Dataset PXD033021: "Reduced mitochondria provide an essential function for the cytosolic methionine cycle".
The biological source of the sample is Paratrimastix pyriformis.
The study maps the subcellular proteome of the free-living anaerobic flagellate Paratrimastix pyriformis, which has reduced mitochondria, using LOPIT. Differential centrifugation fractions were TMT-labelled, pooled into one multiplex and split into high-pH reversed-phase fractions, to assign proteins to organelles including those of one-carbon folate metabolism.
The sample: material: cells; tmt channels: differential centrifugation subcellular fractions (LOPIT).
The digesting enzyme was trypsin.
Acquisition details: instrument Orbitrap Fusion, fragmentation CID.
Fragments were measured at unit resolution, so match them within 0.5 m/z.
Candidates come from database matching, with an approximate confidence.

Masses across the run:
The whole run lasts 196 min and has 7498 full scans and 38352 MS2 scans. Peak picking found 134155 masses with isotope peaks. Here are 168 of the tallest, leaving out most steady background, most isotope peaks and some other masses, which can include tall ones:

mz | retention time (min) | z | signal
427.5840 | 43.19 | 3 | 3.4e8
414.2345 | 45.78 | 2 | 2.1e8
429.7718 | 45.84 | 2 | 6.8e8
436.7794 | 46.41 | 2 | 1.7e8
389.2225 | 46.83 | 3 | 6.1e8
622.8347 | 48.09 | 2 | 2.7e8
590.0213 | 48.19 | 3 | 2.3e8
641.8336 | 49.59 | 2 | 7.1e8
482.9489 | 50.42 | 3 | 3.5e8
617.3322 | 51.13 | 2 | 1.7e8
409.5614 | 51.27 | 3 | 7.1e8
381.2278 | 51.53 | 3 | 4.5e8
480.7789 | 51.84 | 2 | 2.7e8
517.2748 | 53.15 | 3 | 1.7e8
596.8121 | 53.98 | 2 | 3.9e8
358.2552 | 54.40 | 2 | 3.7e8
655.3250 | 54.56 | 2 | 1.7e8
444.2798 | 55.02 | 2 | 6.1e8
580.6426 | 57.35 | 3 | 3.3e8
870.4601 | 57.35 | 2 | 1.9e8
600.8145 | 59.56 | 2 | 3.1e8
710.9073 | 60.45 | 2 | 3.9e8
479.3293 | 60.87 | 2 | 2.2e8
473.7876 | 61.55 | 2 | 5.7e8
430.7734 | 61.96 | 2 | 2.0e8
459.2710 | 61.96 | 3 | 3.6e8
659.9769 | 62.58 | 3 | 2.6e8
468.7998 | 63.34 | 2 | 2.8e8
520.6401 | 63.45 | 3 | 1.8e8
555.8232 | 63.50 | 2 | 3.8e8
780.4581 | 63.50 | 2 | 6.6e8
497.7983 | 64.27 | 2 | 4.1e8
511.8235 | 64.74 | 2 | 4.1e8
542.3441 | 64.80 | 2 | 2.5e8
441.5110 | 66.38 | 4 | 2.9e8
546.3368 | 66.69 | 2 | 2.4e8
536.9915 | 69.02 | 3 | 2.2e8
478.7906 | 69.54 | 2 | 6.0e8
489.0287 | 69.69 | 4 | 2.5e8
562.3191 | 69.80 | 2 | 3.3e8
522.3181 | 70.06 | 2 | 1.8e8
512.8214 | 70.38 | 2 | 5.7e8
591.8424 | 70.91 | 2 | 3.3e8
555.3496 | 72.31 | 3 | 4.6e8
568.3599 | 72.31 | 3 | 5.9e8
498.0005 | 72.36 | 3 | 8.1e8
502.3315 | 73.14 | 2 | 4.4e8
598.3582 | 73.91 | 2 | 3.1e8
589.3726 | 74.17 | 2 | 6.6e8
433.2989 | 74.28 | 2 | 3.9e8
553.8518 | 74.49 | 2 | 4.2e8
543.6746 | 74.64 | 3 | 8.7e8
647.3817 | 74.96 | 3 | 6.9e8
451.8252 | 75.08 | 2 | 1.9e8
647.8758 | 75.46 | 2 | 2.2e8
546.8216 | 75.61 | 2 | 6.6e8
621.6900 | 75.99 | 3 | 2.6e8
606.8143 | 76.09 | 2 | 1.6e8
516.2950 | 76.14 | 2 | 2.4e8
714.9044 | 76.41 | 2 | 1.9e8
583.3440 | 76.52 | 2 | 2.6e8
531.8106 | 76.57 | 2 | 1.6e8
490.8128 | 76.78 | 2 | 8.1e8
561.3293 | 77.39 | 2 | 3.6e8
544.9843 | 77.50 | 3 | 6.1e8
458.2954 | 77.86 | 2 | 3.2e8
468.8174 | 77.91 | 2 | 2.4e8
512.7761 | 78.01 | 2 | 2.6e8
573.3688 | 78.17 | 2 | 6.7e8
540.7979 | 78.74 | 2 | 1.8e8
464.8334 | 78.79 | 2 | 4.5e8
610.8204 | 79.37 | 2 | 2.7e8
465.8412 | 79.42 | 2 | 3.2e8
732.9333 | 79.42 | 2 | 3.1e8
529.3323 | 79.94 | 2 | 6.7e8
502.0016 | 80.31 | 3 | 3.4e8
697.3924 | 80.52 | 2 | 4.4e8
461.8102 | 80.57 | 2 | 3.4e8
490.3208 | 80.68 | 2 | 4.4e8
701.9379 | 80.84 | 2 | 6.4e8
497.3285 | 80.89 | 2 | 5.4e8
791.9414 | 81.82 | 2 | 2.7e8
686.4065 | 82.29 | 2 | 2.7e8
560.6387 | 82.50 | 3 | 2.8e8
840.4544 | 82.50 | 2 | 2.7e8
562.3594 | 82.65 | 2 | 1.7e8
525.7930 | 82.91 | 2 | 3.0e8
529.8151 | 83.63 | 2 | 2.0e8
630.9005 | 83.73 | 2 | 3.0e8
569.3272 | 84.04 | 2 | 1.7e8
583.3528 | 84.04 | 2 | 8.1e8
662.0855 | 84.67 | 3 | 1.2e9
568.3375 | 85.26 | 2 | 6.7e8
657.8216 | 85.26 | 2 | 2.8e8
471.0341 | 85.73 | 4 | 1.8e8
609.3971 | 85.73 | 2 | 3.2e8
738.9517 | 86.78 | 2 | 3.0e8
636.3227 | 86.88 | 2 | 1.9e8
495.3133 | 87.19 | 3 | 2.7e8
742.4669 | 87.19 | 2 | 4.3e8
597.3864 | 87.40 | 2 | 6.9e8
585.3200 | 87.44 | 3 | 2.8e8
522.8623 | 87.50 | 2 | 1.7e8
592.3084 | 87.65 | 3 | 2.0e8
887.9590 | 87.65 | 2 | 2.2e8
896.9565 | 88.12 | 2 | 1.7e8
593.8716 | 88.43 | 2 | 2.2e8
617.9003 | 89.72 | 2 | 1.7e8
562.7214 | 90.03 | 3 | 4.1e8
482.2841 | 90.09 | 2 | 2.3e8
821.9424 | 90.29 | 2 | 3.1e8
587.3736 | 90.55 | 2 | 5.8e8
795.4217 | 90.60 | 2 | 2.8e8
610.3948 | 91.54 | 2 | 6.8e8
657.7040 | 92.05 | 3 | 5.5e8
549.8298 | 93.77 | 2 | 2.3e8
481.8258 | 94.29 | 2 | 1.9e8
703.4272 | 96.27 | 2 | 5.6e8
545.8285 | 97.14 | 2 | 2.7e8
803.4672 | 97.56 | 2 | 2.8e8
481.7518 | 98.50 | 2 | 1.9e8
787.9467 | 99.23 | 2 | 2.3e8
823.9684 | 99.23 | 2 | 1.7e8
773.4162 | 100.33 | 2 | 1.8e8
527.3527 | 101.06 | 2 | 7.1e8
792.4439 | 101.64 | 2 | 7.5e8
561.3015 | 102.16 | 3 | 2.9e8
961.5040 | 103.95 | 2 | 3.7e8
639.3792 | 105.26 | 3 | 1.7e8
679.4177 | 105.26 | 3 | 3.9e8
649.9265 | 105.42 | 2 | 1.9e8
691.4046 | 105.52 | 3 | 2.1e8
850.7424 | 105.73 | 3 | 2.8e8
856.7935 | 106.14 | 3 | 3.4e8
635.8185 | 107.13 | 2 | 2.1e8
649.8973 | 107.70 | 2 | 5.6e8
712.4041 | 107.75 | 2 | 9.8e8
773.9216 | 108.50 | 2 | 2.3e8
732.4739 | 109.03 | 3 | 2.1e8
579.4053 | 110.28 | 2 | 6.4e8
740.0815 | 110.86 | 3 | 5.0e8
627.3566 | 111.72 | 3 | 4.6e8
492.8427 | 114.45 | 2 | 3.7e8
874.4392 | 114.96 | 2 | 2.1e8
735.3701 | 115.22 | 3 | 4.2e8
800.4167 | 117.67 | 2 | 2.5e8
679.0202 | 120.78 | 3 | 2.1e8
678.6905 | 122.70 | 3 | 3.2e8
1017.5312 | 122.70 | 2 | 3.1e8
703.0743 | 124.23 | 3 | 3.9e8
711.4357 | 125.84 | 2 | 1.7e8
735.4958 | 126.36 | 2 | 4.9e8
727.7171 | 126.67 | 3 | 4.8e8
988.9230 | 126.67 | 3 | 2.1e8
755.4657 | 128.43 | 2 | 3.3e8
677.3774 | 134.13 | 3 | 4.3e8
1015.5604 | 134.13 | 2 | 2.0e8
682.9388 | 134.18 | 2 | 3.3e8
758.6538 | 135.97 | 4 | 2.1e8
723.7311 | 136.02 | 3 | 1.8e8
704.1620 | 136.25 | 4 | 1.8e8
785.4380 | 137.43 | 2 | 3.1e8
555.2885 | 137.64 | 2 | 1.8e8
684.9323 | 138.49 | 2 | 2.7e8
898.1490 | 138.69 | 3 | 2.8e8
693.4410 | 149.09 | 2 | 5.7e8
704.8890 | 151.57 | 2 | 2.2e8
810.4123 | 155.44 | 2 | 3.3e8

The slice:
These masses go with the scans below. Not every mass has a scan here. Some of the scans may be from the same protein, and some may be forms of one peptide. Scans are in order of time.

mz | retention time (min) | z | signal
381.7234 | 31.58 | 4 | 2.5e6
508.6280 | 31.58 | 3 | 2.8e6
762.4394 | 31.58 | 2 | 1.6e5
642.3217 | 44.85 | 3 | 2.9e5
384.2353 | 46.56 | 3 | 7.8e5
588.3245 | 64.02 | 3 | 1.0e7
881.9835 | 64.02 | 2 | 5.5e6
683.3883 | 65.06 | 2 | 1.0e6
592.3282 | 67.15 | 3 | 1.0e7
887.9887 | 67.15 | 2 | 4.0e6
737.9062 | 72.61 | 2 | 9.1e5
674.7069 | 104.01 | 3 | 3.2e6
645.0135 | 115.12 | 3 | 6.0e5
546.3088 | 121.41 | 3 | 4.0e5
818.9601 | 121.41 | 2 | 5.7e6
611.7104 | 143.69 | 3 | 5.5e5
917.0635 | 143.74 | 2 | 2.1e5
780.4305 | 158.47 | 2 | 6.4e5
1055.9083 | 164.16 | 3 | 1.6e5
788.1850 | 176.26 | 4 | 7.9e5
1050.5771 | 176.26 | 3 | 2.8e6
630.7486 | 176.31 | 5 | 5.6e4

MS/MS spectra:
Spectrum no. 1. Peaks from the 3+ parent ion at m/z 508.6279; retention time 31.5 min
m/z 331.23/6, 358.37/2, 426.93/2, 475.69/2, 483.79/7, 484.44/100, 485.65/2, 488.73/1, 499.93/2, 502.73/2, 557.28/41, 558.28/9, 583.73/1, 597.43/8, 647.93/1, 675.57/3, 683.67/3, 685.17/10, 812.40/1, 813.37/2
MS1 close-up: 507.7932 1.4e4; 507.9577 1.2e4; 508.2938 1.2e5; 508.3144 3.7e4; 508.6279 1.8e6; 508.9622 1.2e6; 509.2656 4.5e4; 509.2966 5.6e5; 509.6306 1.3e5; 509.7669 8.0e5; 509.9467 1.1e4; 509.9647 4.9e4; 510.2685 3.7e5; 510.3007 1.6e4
Fragment assignments:
331.23: y3
426.93: b3^2
484.44: b4^2
557.28: y5
558.28: y5 isotope
597.43: b6^2
675.57: b8^2
Matches:
  [+229.1629]-QK[+229.1629]HDPEVGR (prob. 99%)

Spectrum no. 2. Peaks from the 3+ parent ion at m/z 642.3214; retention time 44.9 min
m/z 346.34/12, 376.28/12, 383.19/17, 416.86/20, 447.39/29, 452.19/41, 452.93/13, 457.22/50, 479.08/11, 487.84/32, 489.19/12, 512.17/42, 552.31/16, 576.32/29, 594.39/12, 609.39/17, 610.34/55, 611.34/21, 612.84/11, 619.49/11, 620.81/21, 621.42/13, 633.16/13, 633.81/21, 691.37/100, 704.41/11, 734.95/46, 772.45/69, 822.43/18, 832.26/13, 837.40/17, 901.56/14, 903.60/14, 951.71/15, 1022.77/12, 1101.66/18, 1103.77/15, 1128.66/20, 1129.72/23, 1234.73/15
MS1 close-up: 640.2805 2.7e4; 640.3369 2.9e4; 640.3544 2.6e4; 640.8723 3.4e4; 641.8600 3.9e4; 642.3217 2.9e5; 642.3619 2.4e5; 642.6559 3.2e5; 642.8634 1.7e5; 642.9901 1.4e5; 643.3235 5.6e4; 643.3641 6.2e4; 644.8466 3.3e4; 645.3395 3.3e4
Fragment assignments:
346.34: y6^2
457.22: y4
487.84: b8^2
489.19: b3
512.17: y9^2
552.31: b9^2
576.32: b4
594.39: y5
691.37: y6
704.41: b5
734.95: b12^2
822.43: y7
832.26: b6
903.60: b7
1103.77: b9
1234.73: b10
Matches:
  [+229.1629]-GTTSQQAAEMPHPQGR (prob. 99%)

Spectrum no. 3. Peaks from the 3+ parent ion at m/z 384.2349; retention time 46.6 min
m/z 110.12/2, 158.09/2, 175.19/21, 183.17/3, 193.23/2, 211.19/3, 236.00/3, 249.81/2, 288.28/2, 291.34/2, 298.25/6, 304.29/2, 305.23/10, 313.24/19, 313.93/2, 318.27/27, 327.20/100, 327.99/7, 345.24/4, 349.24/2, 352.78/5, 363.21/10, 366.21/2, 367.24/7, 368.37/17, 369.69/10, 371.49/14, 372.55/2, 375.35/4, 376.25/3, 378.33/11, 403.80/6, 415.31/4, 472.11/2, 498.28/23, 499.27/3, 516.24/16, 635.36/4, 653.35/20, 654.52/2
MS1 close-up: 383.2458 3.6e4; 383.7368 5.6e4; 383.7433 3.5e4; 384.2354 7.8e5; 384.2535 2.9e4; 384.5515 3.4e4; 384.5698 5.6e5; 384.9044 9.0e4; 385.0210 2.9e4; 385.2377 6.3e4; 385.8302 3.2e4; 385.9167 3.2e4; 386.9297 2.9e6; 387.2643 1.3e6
Fragment assignments:
110.12: imm H
175.19: y1
318.27: y5^2 or b4-H2O^2
327.20: b4^2
367.24: y3-H2O
378.33: prec-H2O^3
415.31: b2
498.28: y4 or b3-H2O
516.24: b3
653.35: b4
654.52: b4 isotope
Matches:
  [+229.1629]-NATHIPLR (prob. 99%)

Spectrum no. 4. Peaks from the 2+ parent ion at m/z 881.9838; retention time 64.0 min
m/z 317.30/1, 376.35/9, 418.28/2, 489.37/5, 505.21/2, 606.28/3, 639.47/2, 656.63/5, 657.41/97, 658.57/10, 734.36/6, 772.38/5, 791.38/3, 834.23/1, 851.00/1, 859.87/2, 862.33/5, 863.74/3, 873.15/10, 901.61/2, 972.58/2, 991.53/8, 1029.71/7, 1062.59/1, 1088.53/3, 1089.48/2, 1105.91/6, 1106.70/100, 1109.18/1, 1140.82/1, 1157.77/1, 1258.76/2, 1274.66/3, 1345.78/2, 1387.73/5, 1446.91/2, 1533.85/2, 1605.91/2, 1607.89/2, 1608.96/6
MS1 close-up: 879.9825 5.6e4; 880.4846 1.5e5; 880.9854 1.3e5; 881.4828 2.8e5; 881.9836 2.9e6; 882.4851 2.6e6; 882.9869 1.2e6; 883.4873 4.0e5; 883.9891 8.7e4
Fragment assignments:
376.35: y1
418.28: b2
489.37: y2
505.21: b3
606.28: b4
639.47: y4-H2O
657.41: y4
658.57: y4 isotope
734.36: b5
772.38: y5
791.38: b6
862.33: b7
873.15: prec-H2O^2
901.61: y6
991.53: b8
1029.71: y8
1088.53: b9-H2O
1106.70: b9
1274.66: b11
1387.73: b12
Matches:
  [+229.1629]-STSTQGAEDPALK[+229.1629] (prob. 99%)

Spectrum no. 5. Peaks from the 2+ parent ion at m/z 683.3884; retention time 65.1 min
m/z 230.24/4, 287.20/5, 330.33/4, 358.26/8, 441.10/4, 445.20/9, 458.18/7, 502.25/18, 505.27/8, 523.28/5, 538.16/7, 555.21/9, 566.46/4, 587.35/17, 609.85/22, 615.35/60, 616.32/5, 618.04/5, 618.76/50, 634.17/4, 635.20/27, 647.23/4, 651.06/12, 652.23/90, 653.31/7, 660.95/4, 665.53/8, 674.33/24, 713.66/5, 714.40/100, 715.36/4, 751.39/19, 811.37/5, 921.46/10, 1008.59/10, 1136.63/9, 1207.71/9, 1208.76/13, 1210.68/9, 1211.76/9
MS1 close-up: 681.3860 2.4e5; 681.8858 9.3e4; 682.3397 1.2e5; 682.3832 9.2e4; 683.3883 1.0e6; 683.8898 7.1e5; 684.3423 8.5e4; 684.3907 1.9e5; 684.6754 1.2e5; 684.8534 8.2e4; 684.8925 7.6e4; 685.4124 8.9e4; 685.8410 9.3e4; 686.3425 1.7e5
Fragment assignments:
287.20: b1
330.33: a2
358.26: b2
441.10: y4-NH3
445.20: b3
458.18: y4
502.25: b4
505.27: y10^2
538.16: y5-NH3
555.21: y5
587.35: a5
609.85: b11^2
615.35: b5
616.32: b5 isotope
634.17: y6-H2O
635.20: y6-NH3
652.23: y6
653.31: y6 isotope
674.33: prec-H2O^2
714.40: b6
715.36: b6 isotope
751.39: y7
811.37: b7
921.46: y9
1008.59: y10
Matches:
  [+229.1629]-GASGIVPPPGRE (prob. 99%)

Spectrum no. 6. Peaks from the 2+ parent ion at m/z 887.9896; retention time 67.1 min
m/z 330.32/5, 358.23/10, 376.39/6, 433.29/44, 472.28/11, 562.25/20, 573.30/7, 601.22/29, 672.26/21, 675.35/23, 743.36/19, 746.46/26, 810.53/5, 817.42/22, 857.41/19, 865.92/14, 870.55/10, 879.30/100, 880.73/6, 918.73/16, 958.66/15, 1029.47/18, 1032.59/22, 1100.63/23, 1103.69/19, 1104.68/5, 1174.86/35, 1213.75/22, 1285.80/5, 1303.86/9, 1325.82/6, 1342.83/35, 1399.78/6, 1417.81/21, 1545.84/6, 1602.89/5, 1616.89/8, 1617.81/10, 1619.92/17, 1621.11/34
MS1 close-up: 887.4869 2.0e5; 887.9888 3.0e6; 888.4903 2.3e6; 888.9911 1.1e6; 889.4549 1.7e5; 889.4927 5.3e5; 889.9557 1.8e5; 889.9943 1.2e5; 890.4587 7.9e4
Fragment assignments:
330.32: a1
358.23: b1
376.39: y1
433.29: y2
472.28: b2
562.25: y3
573.30: a3
601.22: b3
672.26: b4
675.35: y4
743.36: b5
746.46: y5
817.42: y6
857.41: b6
879.30: prec-H2O^2
918.73: y7
958.66: b7
1029.47: b8
1032.59: y8
1100.63: b9
1103.69: y9
1104.68: y9 isotope
1174.86: y10
1213.75: b10
1285.80: y11-H2O
1303.86: y11
1325.82: b11-NH3
1342.83: b11
1417.81: y12
Matches:
  [+229.1629]-QNEAANTAALEGK[+229.1629] (prob. 99%)

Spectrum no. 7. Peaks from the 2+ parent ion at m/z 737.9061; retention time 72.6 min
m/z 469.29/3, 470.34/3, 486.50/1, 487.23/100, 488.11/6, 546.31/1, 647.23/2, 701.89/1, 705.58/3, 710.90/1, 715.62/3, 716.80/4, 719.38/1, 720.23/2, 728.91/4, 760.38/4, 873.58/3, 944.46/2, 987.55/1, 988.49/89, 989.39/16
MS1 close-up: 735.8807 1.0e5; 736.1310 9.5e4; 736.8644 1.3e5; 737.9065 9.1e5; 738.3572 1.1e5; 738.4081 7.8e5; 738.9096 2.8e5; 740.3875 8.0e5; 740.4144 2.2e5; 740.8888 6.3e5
Fragment assignments:
469.29: y4-H2O
470.34: y4-NH3
487.23: y4
488.11: y4 isotope
546.31: b3
728.91: prec-H2O^2
760.38: b5
873.58: b6
988.49: b7
989.39: b7 isotope
Matches:
  [+229.1629]-NTTTILDPSQR (prob. 99%)

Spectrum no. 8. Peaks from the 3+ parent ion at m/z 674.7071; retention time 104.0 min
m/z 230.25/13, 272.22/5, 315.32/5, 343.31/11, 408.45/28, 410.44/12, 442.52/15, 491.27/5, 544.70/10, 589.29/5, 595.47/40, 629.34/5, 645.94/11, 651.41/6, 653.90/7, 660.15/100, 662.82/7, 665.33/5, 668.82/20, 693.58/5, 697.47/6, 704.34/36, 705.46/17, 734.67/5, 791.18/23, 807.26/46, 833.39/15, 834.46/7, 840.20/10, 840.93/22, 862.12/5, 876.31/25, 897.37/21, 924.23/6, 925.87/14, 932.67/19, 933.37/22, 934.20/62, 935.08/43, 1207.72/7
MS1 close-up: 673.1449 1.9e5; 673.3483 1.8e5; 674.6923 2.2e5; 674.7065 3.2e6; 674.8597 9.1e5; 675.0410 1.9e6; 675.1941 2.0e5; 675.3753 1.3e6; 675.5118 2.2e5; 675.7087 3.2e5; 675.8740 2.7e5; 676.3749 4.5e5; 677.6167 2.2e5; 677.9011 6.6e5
Fragment assignments:
272.22: y2
343.31: b1
408.45: y4^2
544.70: y7^2
589.29: b3
595.47: y8^2
629.34: y3
660.15: y9^2
668.82: prec-H2O^3
697.47: b10^2
704.34: b4
705.46: b4 isotope
791.18: y11^2
833.39: b5
834.46: b5 isotope
840.20: y12^2
876.31: b11^2
934.20: b6
935.08: b6 isotope
1207.72: b9
Matches:
  [+229.1629]-LVFDETSGEWK[+229.1629]PR (prob. 99%)

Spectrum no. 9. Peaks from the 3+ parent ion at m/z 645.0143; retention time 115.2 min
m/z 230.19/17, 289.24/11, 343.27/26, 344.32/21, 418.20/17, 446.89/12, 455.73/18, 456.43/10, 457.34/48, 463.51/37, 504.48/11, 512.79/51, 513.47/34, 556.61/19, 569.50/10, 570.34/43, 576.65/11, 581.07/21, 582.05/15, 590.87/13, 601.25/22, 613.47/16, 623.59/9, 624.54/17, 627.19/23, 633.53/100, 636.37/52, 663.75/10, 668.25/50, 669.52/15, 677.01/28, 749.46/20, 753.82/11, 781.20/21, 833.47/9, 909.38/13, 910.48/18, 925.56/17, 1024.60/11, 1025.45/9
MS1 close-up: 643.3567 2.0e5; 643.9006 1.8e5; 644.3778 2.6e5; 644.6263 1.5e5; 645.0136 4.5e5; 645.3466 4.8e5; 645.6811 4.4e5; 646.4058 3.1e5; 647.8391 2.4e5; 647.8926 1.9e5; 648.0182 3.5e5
Fragment assignments:
289.24: y2
343.27: b1
418.20: y3
463.51: b7^2
512.79: b8^2
590.87: y10^2
624.54: b10-H2O^2
633.53: b10^2
668.25: y5
677.01: b11^2
749.46: b12-H2O^2
909.38: y7
925.56: b7
1024.60: b8
Matches:
  [+229.1629]-IPLEADGVQLSYENR (prob. 99%)

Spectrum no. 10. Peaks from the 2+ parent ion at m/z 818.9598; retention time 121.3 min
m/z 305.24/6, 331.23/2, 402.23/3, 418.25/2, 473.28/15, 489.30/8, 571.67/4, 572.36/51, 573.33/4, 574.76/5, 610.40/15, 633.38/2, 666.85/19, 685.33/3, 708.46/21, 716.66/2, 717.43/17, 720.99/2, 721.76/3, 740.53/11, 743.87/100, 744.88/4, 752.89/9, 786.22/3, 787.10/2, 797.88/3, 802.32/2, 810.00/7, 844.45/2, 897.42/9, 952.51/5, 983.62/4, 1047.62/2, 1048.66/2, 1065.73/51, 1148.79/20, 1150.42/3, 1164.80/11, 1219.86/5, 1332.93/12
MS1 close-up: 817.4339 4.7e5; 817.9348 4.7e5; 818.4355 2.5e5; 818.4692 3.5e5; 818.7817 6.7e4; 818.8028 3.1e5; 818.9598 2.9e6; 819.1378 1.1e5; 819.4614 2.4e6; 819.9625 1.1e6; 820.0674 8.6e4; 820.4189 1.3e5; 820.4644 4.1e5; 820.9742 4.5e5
Fragment assignments:
305.24: y3
331.23: b1
402.23: b2
418.25: y4
473.28: b3
489.30: y5
572.36: b4
573.33: b4 isotope
685.33: y7
740.53: b6
810.00: prec-H2O^2
897.42: y9
952.51: b8
1047.62: y11-H2O
1065.73: y11
1148.79: b10
1164.80: y12
1219.86: b11
1332.93: b12
Matches:
  [+229.1629]-TAAVPAPDPVALTAN (prob. 99%)

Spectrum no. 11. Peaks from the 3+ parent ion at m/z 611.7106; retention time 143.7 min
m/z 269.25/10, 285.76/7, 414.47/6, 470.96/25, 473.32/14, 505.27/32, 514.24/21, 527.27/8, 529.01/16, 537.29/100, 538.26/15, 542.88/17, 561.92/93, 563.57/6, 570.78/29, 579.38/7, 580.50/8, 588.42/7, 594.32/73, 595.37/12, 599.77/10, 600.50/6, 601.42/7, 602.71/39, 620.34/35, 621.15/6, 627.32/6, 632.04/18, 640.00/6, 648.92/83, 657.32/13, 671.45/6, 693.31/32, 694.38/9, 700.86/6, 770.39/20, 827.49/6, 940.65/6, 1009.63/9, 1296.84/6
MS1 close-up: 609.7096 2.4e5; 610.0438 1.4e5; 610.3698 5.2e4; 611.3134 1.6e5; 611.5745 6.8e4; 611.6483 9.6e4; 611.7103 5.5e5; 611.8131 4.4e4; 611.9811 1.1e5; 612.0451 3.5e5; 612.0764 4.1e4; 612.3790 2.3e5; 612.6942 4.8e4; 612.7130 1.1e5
Fragment assignments:
269.25: y5^2
470.96: b8^2
505.27: b9-H2O^2
514.24: b9^2
537.29: y5
538.26: y5 isotope
561.92: b10-H2O^2
570.78: b10^2
594.32: y6
595.37: y6 isotope
601.42: y13-H2O^2
620.34: b11^2
640.00: b12-H2O^2
648.92: b12^2
671.45: b5
693.31: y7
694.38: y7 isotope
770.39: b6
827.49: b7
940.65: b8
1009.63: b9-H2O
1296.84: b12
Matches:
  [+229.1629]-LSLAGVGLSLVGPPPAR (prob. 99%)

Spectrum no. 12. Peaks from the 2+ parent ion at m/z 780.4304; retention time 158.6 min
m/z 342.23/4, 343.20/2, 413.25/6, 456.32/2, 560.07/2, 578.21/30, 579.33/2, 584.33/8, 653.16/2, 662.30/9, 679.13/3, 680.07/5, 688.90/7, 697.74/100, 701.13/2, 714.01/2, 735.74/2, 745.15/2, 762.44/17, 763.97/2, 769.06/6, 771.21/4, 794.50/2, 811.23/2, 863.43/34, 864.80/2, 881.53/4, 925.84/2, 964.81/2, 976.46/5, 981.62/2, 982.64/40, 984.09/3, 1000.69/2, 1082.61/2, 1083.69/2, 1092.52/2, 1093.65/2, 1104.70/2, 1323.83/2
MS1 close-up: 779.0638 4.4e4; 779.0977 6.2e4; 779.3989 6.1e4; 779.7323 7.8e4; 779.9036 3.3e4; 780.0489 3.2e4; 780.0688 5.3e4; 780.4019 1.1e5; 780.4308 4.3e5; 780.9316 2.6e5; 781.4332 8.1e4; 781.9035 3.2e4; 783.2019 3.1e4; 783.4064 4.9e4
Fragment assignments:
456.32: b2
578.21: y5
579.33: y5 isotope
584.33: b3
662.30: y6-NH3 or b10^2
697.74: b4
794.50: b5
863.43: y8
881.53: b6
976.46: y9
982.64: b7
1104.70: y10
1323.83: b10
Matches:
  [+229.1629]-LLQLPSTPDEAF (prob. 99%)

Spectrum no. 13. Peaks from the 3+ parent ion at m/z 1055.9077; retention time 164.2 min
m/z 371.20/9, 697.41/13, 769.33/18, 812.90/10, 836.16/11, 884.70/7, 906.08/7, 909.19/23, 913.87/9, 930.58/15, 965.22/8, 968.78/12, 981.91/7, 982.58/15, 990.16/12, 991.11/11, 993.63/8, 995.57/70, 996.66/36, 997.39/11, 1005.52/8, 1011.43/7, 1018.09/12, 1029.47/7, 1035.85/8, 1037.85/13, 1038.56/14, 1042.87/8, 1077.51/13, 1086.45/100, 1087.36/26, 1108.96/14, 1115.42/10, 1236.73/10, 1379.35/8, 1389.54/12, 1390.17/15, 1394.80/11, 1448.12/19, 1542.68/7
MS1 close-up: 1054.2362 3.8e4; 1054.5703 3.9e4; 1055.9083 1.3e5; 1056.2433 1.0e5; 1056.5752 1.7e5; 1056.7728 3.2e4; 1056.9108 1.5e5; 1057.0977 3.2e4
Fragment assignments:
371.20: y3
697.41: b4
769.33: y7
812.90: y15^2
909.19: b15^2
982.58: b7
995.57: y9
996.66: y9 isotope
1029.47: b17^2
1086.45: b18^2
1236.73: y11
1389.54: b24-H2O^2
1394.80: b11
1448.12: b25^2
Matches:
  [+229.1629]-LLQLPSTPDEAFGAM[+15.9949]IQLPEPTTVVPR (prob. 90%)

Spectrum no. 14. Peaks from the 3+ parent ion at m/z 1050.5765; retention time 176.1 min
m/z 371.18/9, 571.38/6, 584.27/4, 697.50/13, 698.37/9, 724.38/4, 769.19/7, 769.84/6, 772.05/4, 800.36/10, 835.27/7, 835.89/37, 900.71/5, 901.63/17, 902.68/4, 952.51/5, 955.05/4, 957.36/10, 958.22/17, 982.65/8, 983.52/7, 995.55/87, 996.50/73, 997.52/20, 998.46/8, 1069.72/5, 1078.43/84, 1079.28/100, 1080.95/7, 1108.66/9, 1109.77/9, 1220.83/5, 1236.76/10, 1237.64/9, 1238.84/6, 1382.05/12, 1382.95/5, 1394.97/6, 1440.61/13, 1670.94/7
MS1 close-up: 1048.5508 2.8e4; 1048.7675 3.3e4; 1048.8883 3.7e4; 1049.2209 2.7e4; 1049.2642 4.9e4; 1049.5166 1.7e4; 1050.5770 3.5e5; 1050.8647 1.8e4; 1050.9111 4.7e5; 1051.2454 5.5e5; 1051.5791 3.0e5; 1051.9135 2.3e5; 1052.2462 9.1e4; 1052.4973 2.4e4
Compared with scan 13, the neutral mass is about 15.99 Da lighter. Shared peaks include scan 13's b4, b7, b11, y3, y9 and y11. Shifted by that mass, divided by the ion's charge: that scan's b18^2 to 1078.43.
Fragment assignments:
371.18: y3
571.38: y5
584.27: b3
697.50: b4
800.36: b13^2
835.89: b14^2
957.36: b16^2
982.65: b7
995.55: y9
1078.43: b18^2
1108.66: y10
1236.76: y11
1237.64: y11 isotope
1394.97: b11
Matches:
  [+229.1629]-LLQLPSTPDEAFGAMIQLPEPTTVVPR (prob. 90%)

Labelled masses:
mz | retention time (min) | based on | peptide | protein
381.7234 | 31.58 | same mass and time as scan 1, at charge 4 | [+229.1629]-QK[+229.1629]HDPEVGR | Ribosomal biogenesis regulatory protein (A0ABQ8UJU4)
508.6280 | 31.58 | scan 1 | [+229.1629]-QK[+229.1629]HDPEVGR | Ribosomal biogenesis regulatory protein (A0ABQ8UJU4)
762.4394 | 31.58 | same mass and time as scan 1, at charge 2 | [+229.1629]-QK[+229.1629]HDPEVGR | Ribosomal biogenesis regulatory protein (A0ABQ8UJU4)
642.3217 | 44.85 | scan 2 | [+229.1629]-GTTSQQAAEMPHPQGR | Vacuolar protein sorting-associated protein 13 (A0ABQ8UMH0)
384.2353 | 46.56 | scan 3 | [+229.1629]-NATHIPLR | Vacuolar protein sorting-associated protein 13 (A0ABQ8UMH0)
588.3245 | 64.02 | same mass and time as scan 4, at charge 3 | [+229.1629]-STSTQGAEDPALK[+229.1629] | Ribosomal biogenesis regulatory protein (A0ABQ8UJU4)
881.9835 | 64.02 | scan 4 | [+229.1629]-STSTQGAEDPALK[+229.1629] | Ribosomal biogenesis regulatory protein (A0ABQ8UJU4)
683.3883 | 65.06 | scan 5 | [+229.1629]-GASGIVPPPGRE | Vacuolar protein sorting-associated protein 13 (A0ABQ8UMH0)
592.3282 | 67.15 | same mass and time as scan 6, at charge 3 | [+229.1629]-QNEAANTAALEGK[+229.1629] | Ribosomal biogenesis regulatory protein (A0ABQ8UJU4)
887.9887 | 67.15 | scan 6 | [+229.1629]-QNEAANTAALEGK[+229.1629] | Ribosomal biogenesis regulatory protein (A0ABQ8UJU4)
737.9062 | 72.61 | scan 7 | [+229.1629]-NTTTILDPSQR | Vacuolar protein sorting-associated protein 13 (A0ABQ8UMH0)
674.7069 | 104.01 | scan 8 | [+229.1629]-LVFDETSGEWK[+229.1629]PR | Ribosomal biogenesis regulatory protein (A0ABQ8UJU4)
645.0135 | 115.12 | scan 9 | [+229.1629]-IPLEADGVQLSYENR | Vacuolar protein sorting-associated protein 13 (A0ABQ8UMH0)
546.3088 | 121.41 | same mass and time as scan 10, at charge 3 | [+229.1629]-TAAVPAPDPVALTAN | Ribosomal biogenesis regulatory protein (A0ABQ8UJU4)
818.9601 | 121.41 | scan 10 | [+229.1629]-TAAVPAPDPVALTAN | Ribosomal biogenesis regulatory protein (A0ABQ8UJU4)
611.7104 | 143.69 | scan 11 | [+229.1629]-LSLAGVGLSLVGPPPAR | Vacuolar protein sorting-associated protein 13 (A0ABQ8UMH0)
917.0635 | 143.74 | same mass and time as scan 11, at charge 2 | [+229.1629]-LSLAGVGLSLVGPPPAR | Vacuolar protein sorting-associated protein 13 (A0ABQ8UMH0)
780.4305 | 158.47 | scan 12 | [+229.1629]-LLQLPSTPDEAF | Ribosomal biogenesis regulatory protein (A0ABQ8UJU4)
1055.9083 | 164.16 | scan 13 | [+229.1629]-LLQLPSTPDEAFGAM[+15.9949]IQLPEPTTVVPR | Ribosomal biogenesis regulatory protein (A0ABQ8UJU4)
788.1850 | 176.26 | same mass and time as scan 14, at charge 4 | [+229.1629]-LLQLPSTPDEAFGAMIQLPEPTTVVPR | Ribosomal biogenesis regulatory protein (A0ABQ8UJU4)
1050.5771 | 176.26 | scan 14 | [+229.1629]-LLQLPSTPDEAFGAMIQLPEPTTVVPR | Ribosomal biogenesis regulatory protein (A0ABQ8UJU4)
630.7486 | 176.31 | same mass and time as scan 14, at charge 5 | [+229.1629]-LLQLPSTPDEAFGAMIQLPEPTTVVPR | Ribosomal biogenesis regulatory protein (A0ABQ8UJU4)

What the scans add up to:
- Scans 1, 4, 6, 8, 10, 12, 13 and 14: 7 peptides of Ribosomal biogenesis regulatory protein (PAPYR_5147, A0ABQ8UJU4). These scans cover residues 45-71, 101-113, 160-172, 192-206, 240-252 and 256-264 of its 593 residues.
- Scans 2, 3, 5, 7, 9 and 11: 6 peptides of Vacuolar protein sorting-associated protein 13 (PAPYR_3397, A0ABQ8UMH0). These scans cover residues 576-583, 925-955, 1430-1446, 1961-1971 and 2107-2118 of its 2118 residues.